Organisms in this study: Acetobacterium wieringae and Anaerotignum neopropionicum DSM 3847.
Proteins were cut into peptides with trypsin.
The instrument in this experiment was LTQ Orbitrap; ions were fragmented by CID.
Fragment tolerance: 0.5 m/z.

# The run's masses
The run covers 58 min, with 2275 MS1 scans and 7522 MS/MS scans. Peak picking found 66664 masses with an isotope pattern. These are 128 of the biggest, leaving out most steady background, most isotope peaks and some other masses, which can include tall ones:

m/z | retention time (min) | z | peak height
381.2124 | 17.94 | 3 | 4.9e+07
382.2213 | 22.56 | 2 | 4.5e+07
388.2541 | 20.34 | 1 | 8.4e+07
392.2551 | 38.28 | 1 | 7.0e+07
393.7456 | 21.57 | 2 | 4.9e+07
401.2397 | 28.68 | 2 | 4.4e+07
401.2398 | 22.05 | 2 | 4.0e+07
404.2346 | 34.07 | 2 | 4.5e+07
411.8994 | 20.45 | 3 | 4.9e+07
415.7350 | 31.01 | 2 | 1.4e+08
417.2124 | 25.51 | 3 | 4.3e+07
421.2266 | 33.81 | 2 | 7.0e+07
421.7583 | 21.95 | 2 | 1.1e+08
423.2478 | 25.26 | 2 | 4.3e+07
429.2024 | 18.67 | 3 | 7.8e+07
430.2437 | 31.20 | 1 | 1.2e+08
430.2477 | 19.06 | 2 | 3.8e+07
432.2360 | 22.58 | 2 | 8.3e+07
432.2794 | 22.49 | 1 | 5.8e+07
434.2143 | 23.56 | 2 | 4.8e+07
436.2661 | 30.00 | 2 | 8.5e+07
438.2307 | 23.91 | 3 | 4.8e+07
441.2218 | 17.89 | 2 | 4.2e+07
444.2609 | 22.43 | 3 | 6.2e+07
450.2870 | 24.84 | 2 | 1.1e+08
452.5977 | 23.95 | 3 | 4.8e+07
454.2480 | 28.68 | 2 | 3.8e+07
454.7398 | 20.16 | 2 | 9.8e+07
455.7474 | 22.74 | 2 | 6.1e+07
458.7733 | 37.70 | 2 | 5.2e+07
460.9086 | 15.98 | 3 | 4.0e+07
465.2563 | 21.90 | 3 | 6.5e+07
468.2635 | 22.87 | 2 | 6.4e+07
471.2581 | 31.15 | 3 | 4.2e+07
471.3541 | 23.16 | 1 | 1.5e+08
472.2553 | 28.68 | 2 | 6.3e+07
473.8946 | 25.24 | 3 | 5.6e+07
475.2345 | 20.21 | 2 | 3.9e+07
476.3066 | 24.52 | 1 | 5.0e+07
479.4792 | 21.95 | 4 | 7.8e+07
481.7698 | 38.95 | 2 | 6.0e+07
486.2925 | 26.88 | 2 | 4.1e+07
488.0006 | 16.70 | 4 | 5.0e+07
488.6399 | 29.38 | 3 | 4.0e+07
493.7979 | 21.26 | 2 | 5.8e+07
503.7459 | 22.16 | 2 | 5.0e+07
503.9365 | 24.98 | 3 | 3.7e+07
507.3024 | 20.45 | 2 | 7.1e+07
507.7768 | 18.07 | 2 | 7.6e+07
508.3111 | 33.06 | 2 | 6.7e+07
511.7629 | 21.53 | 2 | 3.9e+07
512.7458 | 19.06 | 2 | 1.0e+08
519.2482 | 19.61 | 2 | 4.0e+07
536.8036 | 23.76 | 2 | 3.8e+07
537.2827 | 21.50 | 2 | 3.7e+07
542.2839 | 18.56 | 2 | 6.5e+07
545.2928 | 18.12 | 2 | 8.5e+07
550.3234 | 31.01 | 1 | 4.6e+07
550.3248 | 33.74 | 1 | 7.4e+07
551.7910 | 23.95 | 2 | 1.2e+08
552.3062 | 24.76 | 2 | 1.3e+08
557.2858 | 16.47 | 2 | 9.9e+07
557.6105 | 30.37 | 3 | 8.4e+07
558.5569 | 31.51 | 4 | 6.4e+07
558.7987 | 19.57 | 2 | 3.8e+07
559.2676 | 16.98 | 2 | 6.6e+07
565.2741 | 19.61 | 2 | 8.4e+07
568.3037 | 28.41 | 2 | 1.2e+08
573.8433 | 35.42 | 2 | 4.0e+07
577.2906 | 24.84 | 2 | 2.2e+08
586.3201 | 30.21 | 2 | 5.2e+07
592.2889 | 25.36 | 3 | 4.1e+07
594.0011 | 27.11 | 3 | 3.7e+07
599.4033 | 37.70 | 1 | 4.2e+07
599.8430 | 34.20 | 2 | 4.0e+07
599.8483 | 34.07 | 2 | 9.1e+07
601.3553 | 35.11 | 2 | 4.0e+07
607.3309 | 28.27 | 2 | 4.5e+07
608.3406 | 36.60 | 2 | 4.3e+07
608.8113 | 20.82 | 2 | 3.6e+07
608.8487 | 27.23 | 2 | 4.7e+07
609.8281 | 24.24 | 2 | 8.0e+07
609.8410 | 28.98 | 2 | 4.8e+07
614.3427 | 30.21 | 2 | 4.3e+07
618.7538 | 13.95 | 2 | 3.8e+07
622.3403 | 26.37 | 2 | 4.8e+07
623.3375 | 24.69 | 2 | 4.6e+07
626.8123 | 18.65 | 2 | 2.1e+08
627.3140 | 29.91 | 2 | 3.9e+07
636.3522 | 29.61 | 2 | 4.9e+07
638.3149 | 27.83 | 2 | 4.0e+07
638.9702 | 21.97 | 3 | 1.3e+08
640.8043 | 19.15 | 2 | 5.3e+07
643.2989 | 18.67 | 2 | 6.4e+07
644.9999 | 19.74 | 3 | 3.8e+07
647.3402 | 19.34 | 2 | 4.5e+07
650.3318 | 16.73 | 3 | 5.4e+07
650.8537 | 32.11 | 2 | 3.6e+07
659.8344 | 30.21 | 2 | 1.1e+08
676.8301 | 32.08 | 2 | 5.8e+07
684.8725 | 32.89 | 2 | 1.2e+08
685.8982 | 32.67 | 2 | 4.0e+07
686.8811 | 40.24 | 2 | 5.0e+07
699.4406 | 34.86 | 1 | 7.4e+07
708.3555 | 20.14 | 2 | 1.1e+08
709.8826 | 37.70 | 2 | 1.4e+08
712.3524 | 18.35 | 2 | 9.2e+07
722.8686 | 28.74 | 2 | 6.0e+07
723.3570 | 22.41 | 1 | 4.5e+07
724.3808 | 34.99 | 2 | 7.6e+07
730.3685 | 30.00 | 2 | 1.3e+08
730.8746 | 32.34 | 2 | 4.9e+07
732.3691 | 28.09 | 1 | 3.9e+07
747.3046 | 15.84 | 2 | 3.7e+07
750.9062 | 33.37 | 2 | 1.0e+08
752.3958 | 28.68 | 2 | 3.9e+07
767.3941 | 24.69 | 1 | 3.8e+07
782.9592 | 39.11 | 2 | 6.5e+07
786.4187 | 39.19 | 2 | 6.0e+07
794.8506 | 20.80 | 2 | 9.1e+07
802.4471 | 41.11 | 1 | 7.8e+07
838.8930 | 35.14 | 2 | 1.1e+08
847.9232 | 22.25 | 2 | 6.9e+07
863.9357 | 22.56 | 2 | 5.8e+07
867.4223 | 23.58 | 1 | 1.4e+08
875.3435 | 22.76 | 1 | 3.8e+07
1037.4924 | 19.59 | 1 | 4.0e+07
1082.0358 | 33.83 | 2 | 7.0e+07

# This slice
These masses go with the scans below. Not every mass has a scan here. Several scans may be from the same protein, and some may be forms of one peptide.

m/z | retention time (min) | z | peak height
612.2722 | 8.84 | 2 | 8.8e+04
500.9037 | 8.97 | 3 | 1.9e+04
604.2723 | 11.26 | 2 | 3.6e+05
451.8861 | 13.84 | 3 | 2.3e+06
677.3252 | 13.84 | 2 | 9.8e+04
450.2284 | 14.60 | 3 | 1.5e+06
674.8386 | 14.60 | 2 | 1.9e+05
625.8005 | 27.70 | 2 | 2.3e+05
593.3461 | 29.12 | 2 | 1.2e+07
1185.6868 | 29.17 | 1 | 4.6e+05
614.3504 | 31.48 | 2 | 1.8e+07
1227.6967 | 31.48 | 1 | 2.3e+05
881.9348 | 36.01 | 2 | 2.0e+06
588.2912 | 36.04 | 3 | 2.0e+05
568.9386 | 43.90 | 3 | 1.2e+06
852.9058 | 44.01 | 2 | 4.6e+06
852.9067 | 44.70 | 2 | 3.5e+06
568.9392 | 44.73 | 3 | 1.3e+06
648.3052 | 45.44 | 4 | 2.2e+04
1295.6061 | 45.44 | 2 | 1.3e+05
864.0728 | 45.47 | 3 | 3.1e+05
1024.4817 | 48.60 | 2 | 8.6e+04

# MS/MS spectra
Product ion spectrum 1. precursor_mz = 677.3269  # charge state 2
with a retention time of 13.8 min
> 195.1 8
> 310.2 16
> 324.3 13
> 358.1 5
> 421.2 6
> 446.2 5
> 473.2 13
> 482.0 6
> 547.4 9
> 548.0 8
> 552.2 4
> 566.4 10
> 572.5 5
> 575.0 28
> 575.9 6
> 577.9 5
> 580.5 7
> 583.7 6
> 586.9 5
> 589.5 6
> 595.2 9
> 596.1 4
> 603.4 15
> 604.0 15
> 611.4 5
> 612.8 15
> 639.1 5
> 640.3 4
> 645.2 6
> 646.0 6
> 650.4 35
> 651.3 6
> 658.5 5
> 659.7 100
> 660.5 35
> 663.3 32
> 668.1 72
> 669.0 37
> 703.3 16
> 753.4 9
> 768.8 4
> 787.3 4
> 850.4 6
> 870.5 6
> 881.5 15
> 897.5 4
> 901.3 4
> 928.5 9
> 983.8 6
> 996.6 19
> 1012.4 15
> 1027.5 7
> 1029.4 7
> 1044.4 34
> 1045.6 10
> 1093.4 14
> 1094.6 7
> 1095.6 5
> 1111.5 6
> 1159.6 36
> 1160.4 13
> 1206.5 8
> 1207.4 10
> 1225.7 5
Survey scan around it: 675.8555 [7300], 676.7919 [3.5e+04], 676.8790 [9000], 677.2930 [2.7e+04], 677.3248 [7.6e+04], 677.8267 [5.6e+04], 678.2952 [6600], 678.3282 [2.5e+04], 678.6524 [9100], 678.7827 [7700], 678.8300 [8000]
Labelled peaks:
* 310.2 = y2
* 552.2 = y4
* 753.4 = y6
* 881.5 = y7
* 996.6 = y8
* 1159.6 = y9
* 580.5 = y9²⁺
* 195.1 = b2
* 358.1 = b3
* 473.2 = b4
* 1044.4 = b9
* 1207.4 = b10
* 421.2 = y3-H2O
* 897.5 = b8-H2O
* 1027.5 = b9-NH3
* 668.1 = precursor-H2O²⁺
* 1045.6 = b9 iso1
* 1160.4 = y9 iso1
Sequence: GHYDKNSIEYK, probability 99%
Source protein: Large ribosomal subunit protein uL3 (rplC, A0A1F2PKG9, Acetobacterium wieringae)

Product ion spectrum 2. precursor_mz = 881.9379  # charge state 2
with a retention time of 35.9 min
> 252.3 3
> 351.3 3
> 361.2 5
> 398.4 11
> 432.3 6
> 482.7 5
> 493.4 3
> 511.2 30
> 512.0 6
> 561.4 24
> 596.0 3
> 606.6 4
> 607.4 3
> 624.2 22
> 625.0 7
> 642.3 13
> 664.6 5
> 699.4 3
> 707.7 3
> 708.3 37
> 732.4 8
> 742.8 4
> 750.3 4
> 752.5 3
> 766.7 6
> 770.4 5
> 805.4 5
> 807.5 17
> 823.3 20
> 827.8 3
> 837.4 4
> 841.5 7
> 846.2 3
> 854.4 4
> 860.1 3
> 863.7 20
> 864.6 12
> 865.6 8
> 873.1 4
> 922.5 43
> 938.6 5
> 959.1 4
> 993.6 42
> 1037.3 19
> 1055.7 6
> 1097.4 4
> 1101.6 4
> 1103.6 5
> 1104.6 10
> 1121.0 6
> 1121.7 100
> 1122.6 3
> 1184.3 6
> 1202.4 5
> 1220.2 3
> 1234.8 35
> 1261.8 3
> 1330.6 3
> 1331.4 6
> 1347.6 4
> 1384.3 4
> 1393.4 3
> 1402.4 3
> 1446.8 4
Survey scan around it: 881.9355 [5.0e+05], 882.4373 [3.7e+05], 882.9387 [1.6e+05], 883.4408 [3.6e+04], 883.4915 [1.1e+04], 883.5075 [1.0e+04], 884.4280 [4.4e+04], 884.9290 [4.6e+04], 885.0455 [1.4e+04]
Labelled peaks:
* 361.2 = y3
* 432.3 = y4
* 561.4 = y5
* 708.3 = y6
* 807.5 = y7
* 922.5 = y8
* 993.6 = y9
* 1121.7 = y10
* 1234.8 = y11
* 642.3 = b6
* 770.4 = b7
* 841.5 = b8
* 1055.7 = b10
* 1103.6 = y10-H2O
* 1104.6 = y10-NH3
* 398.4 = b4-H2O
* 752.5 = b7-H2O
* 938.6 = b9-H2O
* 873.1 = precursor-H2O²⁺
* 1122.6 = y10 iso1
Sequence: ETGQLIQADVFEAGER, probability 99%
Source protein: Large ribosomal subunit protein uL3 (rplC, A0A1F2PKG9, Acetobacterium wieringae)

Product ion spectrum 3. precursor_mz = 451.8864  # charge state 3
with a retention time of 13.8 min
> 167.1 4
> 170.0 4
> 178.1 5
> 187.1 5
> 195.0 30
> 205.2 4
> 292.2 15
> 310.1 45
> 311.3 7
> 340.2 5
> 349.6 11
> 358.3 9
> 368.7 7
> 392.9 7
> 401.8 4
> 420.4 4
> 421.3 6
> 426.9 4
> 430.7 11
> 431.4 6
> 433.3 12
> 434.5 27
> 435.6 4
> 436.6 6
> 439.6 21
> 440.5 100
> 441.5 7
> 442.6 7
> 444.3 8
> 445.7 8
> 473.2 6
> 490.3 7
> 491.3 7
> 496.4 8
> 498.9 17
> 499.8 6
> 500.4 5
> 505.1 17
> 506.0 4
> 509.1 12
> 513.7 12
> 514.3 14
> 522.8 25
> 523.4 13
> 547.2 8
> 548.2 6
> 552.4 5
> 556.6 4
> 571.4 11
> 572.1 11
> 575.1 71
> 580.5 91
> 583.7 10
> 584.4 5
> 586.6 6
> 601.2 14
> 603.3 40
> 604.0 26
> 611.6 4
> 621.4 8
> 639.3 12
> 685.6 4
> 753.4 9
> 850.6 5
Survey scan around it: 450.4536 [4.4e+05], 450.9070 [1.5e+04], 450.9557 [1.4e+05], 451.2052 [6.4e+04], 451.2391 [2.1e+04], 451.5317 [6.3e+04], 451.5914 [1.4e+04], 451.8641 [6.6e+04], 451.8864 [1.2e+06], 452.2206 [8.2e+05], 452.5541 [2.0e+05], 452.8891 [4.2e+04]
The same neutral mass as scan 1, in a different charge state and at about the same time. The peaks in common include scan 1's b2, b4, y2, y6 and y9²⁺.
Labelled peaks:
* 310.1 = y2
* 639.3 = y5
* 753.4 = y6
* 498.9 = y8²⁺
* 580.5 = y9²⁺
* 195.0 = b2
* 473.2 = b4
* 601.2 = b5
* 358.3 = b6²⁺
* 401.8 = b7²⁺
* 522.8 = b9²⁺
* 571.4 = y9-H2O²⁺
* 340.2 = b3-H2O
* 513.7 = b9-H2O²⁺
* 167.1 = a2
* 292.2 = b5-H2O²⁺ or y2-H2O
Sequence: GHYDKNSIEYK, probability 99%
Source protein: Large ribosomal subunit protein uL3 (rplC, A0A1F2PKG9, Acetobacterium wieringae)

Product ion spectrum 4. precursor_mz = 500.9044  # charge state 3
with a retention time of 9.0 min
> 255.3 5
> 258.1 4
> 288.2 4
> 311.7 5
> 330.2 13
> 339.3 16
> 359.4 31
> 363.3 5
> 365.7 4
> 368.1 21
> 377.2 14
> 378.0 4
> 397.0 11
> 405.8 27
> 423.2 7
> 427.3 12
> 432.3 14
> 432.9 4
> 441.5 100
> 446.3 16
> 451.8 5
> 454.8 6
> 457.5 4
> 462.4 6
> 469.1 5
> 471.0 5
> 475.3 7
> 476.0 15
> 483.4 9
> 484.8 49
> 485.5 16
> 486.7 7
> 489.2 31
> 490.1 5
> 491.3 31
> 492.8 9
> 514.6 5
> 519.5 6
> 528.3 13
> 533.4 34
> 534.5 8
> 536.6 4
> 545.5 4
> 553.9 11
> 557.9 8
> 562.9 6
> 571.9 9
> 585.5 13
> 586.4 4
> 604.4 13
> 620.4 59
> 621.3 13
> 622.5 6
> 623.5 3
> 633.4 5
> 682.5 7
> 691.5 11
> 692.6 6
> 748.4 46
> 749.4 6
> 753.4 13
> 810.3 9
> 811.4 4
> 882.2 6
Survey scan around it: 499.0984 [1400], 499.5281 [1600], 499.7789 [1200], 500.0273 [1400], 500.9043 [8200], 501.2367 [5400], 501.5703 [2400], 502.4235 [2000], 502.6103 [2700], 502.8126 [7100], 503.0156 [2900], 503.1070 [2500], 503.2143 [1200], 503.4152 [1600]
Labelled peaks:
* 359.4 = y3
* 446.3 = y4
* 533.4 = y5
* 620.4 = y6
* 691.5 = y7
* 748.4 = y8
* 682.5 = y14²⁺
* 622.5 = b6
* 753.4 = b7
* 377.2 = b7²⁺
* 810.3 = b8
* 405.8 = b8²⁺
* 441.5 = b9²⁺
* 484.8 = b10²⁺
* 528.3 = b11²⁺
* 571.9 = b12²⁺
* 363.3 = b3-H2O
* 476.0 = b10-H2O²⁺
* 604.4 = y13²⁺ or b6-H2O
* 534.5 = y5 iso1
* 621.3 = y6 iso1
* 692.6 = y7 iso1
* 749.4 = y8 iso1
* 811.4 = b8 iso1
Sequence: HRSPGSMGASSSPSR, probability 99%
Source protein: Large ribosomal subunit protein uL3 (rplC, A0A1F2PKG9, Acetobacterium wieringae)

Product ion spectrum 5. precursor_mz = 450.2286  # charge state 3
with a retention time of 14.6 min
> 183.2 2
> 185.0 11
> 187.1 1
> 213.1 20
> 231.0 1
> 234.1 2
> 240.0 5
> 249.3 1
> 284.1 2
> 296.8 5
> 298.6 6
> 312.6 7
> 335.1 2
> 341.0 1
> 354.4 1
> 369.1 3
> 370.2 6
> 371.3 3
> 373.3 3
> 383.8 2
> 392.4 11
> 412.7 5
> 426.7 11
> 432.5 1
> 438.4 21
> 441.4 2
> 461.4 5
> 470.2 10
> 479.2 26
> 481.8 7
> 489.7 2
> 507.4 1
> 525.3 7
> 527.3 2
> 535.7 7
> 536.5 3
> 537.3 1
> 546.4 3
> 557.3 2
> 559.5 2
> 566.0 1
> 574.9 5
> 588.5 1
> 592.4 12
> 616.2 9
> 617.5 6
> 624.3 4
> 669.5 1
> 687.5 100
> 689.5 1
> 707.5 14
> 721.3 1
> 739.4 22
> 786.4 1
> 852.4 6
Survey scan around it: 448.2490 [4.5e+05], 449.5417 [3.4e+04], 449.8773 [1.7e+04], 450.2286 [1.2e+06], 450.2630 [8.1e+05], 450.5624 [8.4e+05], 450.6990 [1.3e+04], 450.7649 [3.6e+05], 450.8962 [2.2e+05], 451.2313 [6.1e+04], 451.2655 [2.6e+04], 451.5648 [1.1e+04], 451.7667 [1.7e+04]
Labelled peaks:
* 234.1 = y2
* 392.4 = y4
* 592.4 = y6
* 296.8 = y6²⁺
* 707.5 = y7
* 481.8 = y9²⁺
* 546.4 = y10²⁺
* 574.9 = y11²⁺
* 461.4 = y5-H2O
* 369.1 = b4-H2O
* 525.3 = b5-H2O
* 624.3 = b6-H2O
* 739.4 = b7-H2O
* 852.4 = b8-H2O
* 426.7 = b8-H2O²⁺
* 470.2 = b9-H2O²⁺
* 479.2 = y5 or b9²⁺
Sequence: EAGERVDISGTSK, probability 99%
Source protein: Large ribosomal subunit protein uL3 (rplC, A0A1F2PKG9, Acetobacterium wieringae)

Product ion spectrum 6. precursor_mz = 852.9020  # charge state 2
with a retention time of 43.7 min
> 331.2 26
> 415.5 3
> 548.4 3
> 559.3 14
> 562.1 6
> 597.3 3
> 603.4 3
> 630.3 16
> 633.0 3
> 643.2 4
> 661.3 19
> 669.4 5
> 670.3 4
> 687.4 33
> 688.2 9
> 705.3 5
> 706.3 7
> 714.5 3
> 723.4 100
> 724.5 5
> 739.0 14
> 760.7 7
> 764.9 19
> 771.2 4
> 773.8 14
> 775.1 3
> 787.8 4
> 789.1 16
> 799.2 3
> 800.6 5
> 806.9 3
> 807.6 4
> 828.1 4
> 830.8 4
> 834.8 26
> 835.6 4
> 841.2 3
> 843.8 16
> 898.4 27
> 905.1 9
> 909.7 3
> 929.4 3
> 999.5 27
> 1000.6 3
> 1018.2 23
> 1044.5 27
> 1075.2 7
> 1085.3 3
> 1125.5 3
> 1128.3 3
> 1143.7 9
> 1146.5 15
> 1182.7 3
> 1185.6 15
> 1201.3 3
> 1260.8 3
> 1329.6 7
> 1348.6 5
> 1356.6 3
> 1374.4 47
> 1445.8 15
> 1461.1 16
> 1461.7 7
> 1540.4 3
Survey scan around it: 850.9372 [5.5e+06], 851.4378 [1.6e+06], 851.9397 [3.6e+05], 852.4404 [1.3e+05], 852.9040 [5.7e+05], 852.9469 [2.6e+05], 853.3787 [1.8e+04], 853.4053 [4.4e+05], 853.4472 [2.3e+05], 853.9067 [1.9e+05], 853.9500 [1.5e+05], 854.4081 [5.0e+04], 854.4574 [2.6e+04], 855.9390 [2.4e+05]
Labelled peaks:
* 331.2 = y3
* 559.3 = y5
* 630.3 = y6
* 687.4 = y7
* 929.4 = y9
* 1044.5 = y10
* 1143.7 = y11
* 1329.6 = y13
* 739.0 = y14²⁺
* 562.1 = b5
* 661.3 = b6
* 1146.5 = b11
* 1461.7 = b14
* 669.4 = y7-H2O
* 643.2 = b6-H2O
* 1356.6 = b13-H2O
* 843.8 = precursor-H2O²⁺
Sequence: DIM(ox)DAVDEIGADISPK, probability 99%
Source protein: Aminopyrimidine aminohydrolase (tenA, A0A136WI61, Anaerotignum neopropionicum)

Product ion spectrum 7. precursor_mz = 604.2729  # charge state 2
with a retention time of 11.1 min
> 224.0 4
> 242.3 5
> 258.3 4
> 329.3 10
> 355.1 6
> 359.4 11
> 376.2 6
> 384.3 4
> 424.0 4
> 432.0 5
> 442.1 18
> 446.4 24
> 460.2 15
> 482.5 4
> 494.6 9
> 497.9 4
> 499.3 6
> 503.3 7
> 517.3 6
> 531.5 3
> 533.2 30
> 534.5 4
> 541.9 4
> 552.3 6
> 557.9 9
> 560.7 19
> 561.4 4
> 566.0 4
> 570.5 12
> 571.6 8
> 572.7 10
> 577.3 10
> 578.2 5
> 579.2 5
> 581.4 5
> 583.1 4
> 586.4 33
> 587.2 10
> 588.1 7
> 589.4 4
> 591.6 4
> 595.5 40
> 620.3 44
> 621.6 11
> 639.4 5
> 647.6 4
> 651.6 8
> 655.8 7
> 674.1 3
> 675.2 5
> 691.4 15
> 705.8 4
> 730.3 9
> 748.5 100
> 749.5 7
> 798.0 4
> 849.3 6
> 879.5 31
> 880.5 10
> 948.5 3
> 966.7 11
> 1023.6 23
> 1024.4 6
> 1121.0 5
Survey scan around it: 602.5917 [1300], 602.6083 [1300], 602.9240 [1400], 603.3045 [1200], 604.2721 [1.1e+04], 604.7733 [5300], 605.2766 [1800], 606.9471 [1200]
Compared with scan 4, this peptide measures about 293.16 Da lighter. Recurring here: that scan's y3, y4, y5, y6, y7 and y8. Moved by the same mass: scan 4's b6 to 329.3 (b4 here), b7 to 460.2 (b5 here), b8 to 517.3 (b6 here).
Labelled peaks:
* 359.4 = y3
* 446.4 = y4
* 533.2 = y5
* 620.3 = y6
* 691.4 = y7
* 748.5 = y8
* 879.5 = y9
* 966.7 = y10
* 1023.6 = y11
* 560.7 = y12²⁺
* 242.3 = b3
* 329.3 = b4
* 460.2 = b5
* 517.3 = b6
* 675.2 = b8
* 849.3 = b10
* 948.5 = y10-H2O
* 442.1 = b5-H2O
* 499.3 = b6-H2O
* 570.5 = b7-H2O
* 595.5 = precursor-H2O²⁺
* 749.5 = y8 iso1
* 880.5 = y9 iso1
* 1024.4 = y11 iso1
Sequence: SPGSMGASSSPSR, probability 99%
Source protein: Large ribosomal subunit protein uL3 (rplC, A0A1F2PKG9, Acetobacterium wieringae)

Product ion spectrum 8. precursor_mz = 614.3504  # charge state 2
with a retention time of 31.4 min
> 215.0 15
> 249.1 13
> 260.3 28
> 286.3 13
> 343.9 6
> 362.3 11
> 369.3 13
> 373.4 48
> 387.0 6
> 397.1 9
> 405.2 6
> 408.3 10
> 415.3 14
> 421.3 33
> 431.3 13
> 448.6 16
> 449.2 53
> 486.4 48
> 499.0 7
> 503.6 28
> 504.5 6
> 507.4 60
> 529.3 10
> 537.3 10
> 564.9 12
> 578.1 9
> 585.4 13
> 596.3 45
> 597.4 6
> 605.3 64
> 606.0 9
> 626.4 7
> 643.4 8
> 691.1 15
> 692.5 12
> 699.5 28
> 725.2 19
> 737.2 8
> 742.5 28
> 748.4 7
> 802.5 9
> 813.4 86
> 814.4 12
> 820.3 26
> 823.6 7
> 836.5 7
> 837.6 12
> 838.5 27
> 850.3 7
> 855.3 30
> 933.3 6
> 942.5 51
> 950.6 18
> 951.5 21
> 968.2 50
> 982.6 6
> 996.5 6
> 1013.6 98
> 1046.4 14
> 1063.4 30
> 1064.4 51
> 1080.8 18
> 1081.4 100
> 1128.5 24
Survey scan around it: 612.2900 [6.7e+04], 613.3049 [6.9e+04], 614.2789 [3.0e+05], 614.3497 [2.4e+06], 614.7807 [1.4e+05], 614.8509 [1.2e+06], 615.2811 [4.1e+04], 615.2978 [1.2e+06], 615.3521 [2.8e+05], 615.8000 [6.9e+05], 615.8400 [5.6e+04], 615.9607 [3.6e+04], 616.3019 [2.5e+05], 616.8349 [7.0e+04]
Labelled peaks:
* 260.3 = y2
* 373.4 = y3
* 486.4 = y4
* 585.4 = y5
* 699.5 = y6
* 813.4 = y7
* 942.5 = y8
* 1013.6 = y9
* 507.4 = y9²⁺
* 1128.5 = y10
* 564.9 = y10²⁺
* 215.0 = b2
* 286.3 = b3
* 415.3 = b4
* 529.3 = b5
* 643.4 = b6
* 855.3 = b8
* 1081.4 = b10
* 996.5 = y9-NH3
* 397.1 = b4-H2O
* 725.2 = b7-NH3
* 951.5 = b9-NH3
* 1063.4 = b10-H2O
* 387.0 = a4
* 605.3 = precursor-H2O²⁺
* 814.4 = y7 iso1
Sequence: VDAENNVLLIK, probability 99%
Source protein: Large ribosomal subunit protein uL3 (rplC, A0A1F2PKG9, Acetobacterium wieringae)

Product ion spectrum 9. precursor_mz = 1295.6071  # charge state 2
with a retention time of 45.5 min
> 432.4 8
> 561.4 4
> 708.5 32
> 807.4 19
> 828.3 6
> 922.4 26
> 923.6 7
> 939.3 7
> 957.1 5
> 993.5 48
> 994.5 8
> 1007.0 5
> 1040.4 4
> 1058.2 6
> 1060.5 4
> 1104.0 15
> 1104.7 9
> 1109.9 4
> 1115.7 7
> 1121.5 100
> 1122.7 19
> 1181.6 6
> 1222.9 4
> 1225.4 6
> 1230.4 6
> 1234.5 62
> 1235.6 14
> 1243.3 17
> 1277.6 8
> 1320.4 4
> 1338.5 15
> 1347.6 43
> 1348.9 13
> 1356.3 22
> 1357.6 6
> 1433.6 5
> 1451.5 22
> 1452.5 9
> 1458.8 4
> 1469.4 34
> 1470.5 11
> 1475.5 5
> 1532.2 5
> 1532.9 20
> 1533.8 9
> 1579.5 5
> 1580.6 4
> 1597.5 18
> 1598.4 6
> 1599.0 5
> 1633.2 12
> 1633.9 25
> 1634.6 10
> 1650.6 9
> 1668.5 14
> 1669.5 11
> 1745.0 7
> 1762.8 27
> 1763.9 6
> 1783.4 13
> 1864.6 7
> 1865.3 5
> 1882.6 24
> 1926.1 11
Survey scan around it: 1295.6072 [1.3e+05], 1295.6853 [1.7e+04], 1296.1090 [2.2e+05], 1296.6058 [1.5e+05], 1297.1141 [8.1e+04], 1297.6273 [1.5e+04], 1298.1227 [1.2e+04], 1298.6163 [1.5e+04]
Compared with scan 2, the neutral mass is about 827.34 Da heavier. Recurring here: scan 2's y4, y5, y6, y7, y8, y9, y10 and y11. Moved by the same mass: scan 2's b6 to 1469.4 (b13 here), b7 to 1597.5 (b14 here), b8 to 1668.5 (b15 here), b10 to 1882.6 (b17 here).
Labelled peaks:
* 432.4 = y4
* 561.4 = y5
* 708.5 = y6
* 807.4 = y7
* 922.4 = y8
* 993.5 = y9
* 1121.5 = y10
* 1234.5 = y11
* 1347.6 = y12
* 1532.9 = y14
* 1633.9 = y15
* 1762.8 = y16
* 1926.1 = y17
* 1007.0 = y18²⁺
* 1181.6 = y21²⁺
* 828.3 = b7
* 957.1 = b8
* 1058.2 = b9
* 1243.3 = b11
* 1469.4 = b13
* 1597.5 = b14
* 1668.5 = b15
* 1882.6 = b17
* 1458.8 = y13-NH3
* 1745.0 = y16-H2O
* 939.3 = b8-H2O
* 1040.4 = b9-H2O
* 1225.4 = b11-H2O
* 1338.5 = b12-H2O
* 1451.5 = b13-H2O
* 1579.5 = b14-H2O
* 1650.6 = b15-H2O
* 1864.6 = b17-H2O
* 994.5 = y9 iso1
* 1122.7 = y10 iso1
* 1235.6 = y11 iso1
* 1452.5 = b13-H2O iso1
* 1470.5 = b13 iso1
* 1533.8 = y14 iso1
* 1598.4 = b14 iso1
* 1669.5 = b15 iso1
* 1763.9 = y16 iso1
Sequence: LDDYASYETGQLIQADVFEAGER, probability 99%
Source protein: Large ribosomal subunit protein uL3 (rplC, A0A1F2PKG9, Acetobacterium wieringae)

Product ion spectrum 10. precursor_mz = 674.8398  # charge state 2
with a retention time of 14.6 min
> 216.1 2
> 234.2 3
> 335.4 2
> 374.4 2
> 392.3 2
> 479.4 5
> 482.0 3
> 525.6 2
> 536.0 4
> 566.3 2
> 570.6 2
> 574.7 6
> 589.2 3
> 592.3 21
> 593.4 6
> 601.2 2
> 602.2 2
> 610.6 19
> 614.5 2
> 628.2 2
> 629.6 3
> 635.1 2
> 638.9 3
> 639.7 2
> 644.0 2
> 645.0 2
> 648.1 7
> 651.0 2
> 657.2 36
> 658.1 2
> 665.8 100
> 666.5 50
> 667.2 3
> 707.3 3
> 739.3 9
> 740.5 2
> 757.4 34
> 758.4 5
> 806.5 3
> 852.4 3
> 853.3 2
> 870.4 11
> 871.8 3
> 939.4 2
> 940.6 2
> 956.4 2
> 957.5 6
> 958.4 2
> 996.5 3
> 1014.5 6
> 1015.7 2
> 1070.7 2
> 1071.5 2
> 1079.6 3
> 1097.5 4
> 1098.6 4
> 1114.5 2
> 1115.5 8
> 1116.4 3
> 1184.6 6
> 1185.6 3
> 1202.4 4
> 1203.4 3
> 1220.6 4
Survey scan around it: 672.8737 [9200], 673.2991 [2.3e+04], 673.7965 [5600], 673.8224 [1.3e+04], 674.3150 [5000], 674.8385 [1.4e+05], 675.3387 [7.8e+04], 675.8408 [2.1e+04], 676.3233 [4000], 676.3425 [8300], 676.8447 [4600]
The same neutral mass as scan 5, at another charge and at about the same time. The peaks in common include that scan's y2, y6, y7 and y9²⁺.
Labelled peaks:
* 234.2 = y2
* 592.3 = y6
* 707.3 = y7
* 806.5 = y8
* 482.0 = y9²⁺
* 610.6 = y12²⁺
* 757.4 = b7
* 870.4 = b8
* 957.5 = b9
* 1014.5 = b10
* 1115.5 = b11
* 739.3 = b7-H2O
* 852.4 = b8-H2O
* 996.5 = b10-H2O
* 1097.5 = b11-H2O
* 1184.6 = b12-H2O
* 665.8 = precursor-H2O²⁺
* 593.4 = y6 iso1
* 758.4 = b7 iso1
* 958.4 = b9 iso1
* 1015.7 = b10 iso1
* 1116.4 = b11 iso1
Sequence: EAGERVDISGTSK, probability 99%
Source protein: Large ribosomal subunit protein uL3 (rplC, A0A1F2PKG9, Acetobacterium wieringae)

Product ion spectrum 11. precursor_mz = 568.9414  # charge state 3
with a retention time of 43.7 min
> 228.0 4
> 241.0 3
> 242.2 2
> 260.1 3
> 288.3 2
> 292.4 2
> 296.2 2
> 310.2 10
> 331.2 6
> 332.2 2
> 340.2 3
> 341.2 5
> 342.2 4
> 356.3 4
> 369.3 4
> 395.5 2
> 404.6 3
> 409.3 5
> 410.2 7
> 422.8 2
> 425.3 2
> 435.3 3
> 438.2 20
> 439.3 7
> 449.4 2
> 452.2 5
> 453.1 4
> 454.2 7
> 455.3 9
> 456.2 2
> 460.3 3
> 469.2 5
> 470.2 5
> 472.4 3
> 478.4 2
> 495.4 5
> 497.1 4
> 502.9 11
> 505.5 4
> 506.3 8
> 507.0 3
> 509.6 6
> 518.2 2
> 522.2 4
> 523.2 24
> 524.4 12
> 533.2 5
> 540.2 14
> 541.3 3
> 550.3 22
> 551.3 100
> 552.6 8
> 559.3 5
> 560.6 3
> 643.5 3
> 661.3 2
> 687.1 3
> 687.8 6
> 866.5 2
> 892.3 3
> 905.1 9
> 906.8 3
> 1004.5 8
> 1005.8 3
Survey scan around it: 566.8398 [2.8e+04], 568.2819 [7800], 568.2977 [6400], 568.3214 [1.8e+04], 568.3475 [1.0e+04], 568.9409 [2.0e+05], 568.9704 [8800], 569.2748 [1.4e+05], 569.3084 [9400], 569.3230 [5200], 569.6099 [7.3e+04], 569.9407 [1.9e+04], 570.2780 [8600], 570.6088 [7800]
The same neutral mass as scan 6, in a different charge state and at about the same time. The peaks in common include that scan's b6, y3 and y5.
Labelled peaks:
* 331.2 = y3
* 559.3 = y5
* 523.2 = y10²⁺
* 661.3 = b6
* 905.1 = b8
Sequence: DIM(ox)DAVDEIGADISPK, probability 90%
Source protein: Aminopyrimidine aminohydrolase (tenA, A0A136WI61, Anaerotignum neopropionicum)

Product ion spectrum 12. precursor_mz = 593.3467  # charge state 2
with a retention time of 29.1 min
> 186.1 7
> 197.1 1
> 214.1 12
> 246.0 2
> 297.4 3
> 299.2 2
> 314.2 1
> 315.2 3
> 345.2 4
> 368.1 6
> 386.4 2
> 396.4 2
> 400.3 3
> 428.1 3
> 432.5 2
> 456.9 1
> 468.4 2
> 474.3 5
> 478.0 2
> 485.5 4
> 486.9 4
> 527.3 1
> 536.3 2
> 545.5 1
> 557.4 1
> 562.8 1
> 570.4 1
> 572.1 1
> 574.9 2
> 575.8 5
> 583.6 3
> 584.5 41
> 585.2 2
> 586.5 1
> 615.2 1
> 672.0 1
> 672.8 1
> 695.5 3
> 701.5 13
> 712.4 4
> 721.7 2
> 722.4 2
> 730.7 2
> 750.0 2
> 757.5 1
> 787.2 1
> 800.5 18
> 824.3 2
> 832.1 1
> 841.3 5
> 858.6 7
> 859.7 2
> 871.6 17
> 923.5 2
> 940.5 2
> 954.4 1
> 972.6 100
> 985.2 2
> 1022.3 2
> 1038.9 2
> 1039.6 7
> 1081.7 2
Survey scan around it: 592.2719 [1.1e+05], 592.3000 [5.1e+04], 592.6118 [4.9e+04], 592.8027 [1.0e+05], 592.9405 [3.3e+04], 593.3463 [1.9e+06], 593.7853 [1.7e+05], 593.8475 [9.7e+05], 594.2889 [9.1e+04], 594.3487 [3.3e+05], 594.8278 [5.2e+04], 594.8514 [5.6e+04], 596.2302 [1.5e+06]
Labelled peaks:
* 246.0 = y2
* 345.2 = y3
* 474.3 = y4
* 701.5 = y6
* 800.5 = y7
* 871.6 = y8
* 972.6 = y9
* 486.9 = y9²⁺
* 536.3 = y10²⁺
* 214.1 = b2
* 315.2 = b3
* 712.4 = b7
* 841.3 = b8
* 940.5 = b9
* 1039.6 = b10
* 368.1 = b4-H2O
* 695.5 = b7-NH3
* 186.1 = a2
* 584.5 = precursor-H2O²⁺
Sequence: NVTAVNLEVVK, probability 99%
Source protein: Large ribosomal subunit protein uL3 (rplC, A0A1F2PKG9, Acetobacterium wieringae)

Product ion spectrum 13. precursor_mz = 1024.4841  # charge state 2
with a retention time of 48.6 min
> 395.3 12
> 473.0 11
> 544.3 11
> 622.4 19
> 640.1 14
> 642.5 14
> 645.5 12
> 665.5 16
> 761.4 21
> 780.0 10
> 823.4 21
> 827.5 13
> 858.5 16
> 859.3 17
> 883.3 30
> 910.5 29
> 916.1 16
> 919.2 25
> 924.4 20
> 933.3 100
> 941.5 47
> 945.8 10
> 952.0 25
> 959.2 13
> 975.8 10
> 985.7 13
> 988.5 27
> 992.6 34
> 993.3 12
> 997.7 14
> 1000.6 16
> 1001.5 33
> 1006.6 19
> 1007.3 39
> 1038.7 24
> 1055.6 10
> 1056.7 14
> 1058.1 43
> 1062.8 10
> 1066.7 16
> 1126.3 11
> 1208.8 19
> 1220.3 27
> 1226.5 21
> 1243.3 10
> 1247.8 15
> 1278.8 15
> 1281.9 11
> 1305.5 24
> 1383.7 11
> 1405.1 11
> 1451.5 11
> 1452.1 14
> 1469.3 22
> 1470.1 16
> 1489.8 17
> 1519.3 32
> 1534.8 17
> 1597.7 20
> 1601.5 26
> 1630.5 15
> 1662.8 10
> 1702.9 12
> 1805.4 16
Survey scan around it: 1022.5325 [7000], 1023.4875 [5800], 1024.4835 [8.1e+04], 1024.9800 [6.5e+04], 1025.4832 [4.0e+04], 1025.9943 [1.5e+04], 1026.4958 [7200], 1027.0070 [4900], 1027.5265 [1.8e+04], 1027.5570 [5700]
Labelled peaks:
* 933.3 = y8
* 1220.3 = y11
* 1383.7 = y12
* 1058.1 = b9
* 1243.3 = b11
* 1469.3 = b13
* 1597.7 = b14
* 1451.5 = b13-H2O
* 1470.1 = b13 iso1
Sequence: LDDYASYETGQLIQADVF, probability 40%
Source protein: Large ribosomal subunit protein uL3 (rplC, A0A1F2PKG9, Acetobacterium wieringae), if the peptide is right

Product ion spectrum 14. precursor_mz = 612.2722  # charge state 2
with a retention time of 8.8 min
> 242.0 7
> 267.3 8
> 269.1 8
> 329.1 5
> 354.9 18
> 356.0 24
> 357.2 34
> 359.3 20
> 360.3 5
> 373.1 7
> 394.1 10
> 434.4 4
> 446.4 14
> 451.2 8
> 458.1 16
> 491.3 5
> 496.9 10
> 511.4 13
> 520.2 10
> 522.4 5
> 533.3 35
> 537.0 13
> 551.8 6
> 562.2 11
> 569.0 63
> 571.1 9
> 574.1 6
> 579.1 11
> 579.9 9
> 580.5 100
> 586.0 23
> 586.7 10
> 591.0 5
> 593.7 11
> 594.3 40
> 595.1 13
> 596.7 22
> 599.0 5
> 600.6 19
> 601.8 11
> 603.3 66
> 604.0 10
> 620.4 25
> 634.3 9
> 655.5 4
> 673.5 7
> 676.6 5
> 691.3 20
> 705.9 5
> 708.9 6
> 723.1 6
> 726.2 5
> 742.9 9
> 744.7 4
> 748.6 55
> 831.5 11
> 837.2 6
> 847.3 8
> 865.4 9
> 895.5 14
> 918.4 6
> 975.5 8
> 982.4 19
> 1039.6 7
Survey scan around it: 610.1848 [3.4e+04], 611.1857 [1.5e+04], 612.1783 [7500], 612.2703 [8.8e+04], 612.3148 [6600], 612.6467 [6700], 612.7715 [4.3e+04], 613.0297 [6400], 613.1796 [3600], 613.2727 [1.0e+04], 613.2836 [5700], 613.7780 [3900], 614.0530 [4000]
Against scan 7, the neutral mass is about 16.00 Da heavier. The peaks in common include scan 7's b3, b4, y3, y4, y6 and y8. Shifted by that mass, divided by the ion's charge: that scan's b10 to 865.4, y9 to 895.5, y10 to 982.4, y11 to 1039.6, y12²⁺ to 569.0.
Labelled peaks:
* 359.3 = y3
* 446.4 = y4
* 620.4 = y6
* 748.6 = y8
* 895.5 = y9
* 982.4 = y10
* 1039.6 = y11
* 569.0 = y12²⁺
* 242.0 = b3
* 329.1 = b4
* 865.4 = b10
* 458.1 = b5-H2O
* 847.3 = b10-H2O
* 533.3 = y5 or b6
* 691.3 = y7 or b8
* 603.3 = precursor-H2O²⁺
* 360.3 = y3 iso1
Sequence: SPGSM(ox)GASSSPSR, probability 99%
Source protein: Large ribosomal subunit protein uL3 (rplC, A0A1F2PKG9, Acetobacterium wieringae)

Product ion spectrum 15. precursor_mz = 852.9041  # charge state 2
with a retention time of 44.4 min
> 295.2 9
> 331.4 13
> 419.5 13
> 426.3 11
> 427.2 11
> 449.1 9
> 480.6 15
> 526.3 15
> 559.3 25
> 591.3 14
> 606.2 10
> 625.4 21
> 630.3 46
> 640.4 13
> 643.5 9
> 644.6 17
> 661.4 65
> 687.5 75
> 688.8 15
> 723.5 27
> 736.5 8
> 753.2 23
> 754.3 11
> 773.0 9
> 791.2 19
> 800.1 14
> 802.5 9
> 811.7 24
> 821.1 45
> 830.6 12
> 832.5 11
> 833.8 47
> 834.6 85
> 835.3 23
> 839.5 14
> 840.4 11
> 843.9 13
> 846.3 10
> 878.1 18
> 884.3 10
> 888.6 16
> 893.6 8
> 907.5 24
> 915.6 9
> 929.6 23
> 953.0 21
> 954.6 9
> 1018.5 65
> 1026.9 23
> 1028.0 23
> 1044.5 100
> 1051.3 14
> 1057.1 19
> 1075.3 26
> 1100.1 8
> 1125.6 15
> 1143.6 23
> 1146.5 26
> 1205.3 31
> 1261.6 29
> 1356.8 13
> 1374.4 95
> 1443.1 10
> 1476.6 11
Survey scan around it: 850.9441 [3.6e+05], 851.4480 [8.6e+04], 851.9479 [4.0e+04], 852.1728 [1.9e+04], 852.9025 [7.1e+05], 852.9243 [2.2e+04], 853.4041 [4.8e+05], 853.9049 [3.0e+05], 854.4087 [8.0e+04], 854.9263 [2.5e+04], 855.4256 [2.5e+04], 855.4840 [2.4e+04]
The same precursor as scan 6. Recurring here: scan 6's b11, y3, y5, y6, y7, y9, y10 and y11.
Labelled peaks:
* 331.4 = y3
* 559.3 = y5
* 630.3 = y6
* 687.5 = y7
* 929.6 = y9
* 1044.5 = y10
* 1143.6 = y11
* 1476.6 = y14
* 661.4 = b6
* 1018.5 = b9
* 1075.3 = b10
* 1146.5 = b11
* 1261.6 = b12
* 1374.4 = b13
* 426.3 = y4-H2O
* 1125.6 = y11-H2O
* 643.5 = b6-H2O
* 843.9 = precursor-H2O²⁺
Sequence: DIM(ox)DAVDEIGADISPK, probability 99%
Source protein: Aminopyrimidine aminohydrolase (tenA, A0A136WI61, Anaerotignum neopropionicum)

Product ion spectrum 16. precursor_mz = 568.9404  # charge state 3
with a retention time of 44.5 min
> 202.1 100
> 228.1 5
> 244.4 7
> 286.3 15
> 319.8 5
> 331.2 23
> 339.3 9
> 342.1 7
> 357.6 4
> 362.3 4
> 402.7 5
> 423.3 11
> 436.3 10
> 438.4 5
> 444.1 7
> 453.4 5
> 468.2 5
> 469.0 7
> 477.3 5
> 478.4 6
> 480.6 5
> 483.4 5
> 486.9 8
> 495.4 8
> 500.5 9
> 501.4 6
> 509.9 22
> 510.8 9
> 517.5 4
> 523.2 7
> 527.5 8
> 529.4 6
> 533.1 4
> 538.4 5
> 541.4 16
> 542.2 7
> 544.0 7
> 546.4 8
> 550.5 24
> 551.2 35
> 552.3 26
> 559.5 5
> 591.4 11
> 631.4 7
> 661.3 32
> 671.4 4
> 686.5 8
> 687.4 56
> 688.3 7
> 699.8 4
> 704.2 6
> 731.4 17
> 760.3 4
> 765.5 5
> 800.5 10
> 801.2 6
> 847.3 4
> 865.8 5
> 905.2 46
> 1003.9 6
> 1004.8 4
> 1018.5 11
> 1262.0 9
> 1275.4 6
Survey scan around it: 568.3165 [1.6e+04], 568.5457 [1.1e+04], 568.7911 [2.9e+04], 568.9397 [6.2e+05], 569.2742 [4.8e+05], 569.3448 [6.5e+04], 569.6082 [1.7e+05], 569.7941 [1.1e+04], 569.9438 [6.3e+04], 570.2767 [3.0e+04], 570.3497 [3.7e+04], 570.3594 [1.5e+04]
The same precursor as scan 11. The peaks in common include scan 11's b6, b8 and y3.
Labelled peaks:
* 331.2 = y3
* 687.4 = y7
* 800.5 = y8
* 661.3 = b6
* 905.2 = b8
* 453.4 = b8²⁺
* 1018.5 = b9
* 509.9 = b9²⁺
* 538.4 = b10²⁺
* 631.4 = b12²⁺
* 731.4 = b14²⁺
* 541.4 = y5-H2O
* 542.2 = y5-H2O iso1
* 688.3 = y7 iso1
Sequence: DIM(ox)DAVDEIGADISPK, probability 90%
Source protein: Aminopyrimidine aminohydrolase (tenA, A0A136WI61, Anaerotignum neopropionicum)

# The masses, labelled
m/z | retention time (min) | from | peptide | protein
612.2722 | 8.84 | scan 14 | SPGSM(ox)GASSSPSR | rplC
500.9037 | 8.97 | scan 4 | HRSPGSMGASSSPSR | rplC
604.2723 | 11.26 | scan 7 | SPGSMGASSSPSR | rplC
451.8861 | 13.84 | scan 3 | GHYDKNSIEYK | rplC
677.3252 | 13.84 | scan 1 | GHYDKNSIEYK | rplC
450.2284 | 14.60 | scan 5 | EAGERVDISGTSK | rplC
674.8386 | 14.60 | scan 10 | EAGERVDISGTSK | rplC
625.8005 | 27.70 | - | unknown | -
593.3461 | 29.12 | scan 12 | NVTAVNLEVVK | rplC
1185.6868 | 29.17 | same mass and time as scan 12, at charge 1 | NVTAVNLEVVK | rplC
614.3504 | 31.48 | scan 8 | VDAENNVLLIK | rplC
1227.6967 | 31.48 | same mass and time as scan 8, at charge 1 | VDAENNVLLIK | rplC
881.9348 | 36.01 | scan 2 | ETGQLIQADVFEAGER | rplC
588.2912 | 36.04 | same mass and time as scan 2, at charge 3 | ETGQLIQADVFEAGER | rplC
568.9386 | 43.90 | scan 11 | DIM(ox)DAVDEIGADISPK | tenA
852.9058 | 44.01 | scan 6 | DIM(ox)DAVDEIGADISPK | tenA
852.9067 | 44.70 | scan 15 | DIM(ox)DAVDEIGADISPK | tenA
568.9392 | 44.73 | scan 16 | DIM(ox)DAVDEIGADISPK | tenA
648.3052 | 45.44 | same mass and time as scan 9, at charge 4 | LDDYASYETGQLIQADVFEAGER | rplC
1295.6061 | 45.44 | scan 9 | LDDYASYETGQLIQADVFEAGER | rplC
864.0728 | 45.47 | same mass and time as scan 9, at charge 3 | LDDYASYETGQLIQADVFEAGER | rplC
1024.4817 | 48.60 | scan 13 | LDDYASYETGQLIQADVF (only a guess) | rplC, if the peptide is right

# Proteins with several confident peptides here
- Scans 1, 2, 3, 4, 5, 7, 8, 9, 10, 12 and 14: 8 peptides of Large ribosomal subunit protein uL3 (rplC, A0A1F2PKG9, Acetobacterium wieringae). These scans cover residues 67-77, 85-115, 140-154 and 169-190 of its 209 residues. Scan 13 may belong here too.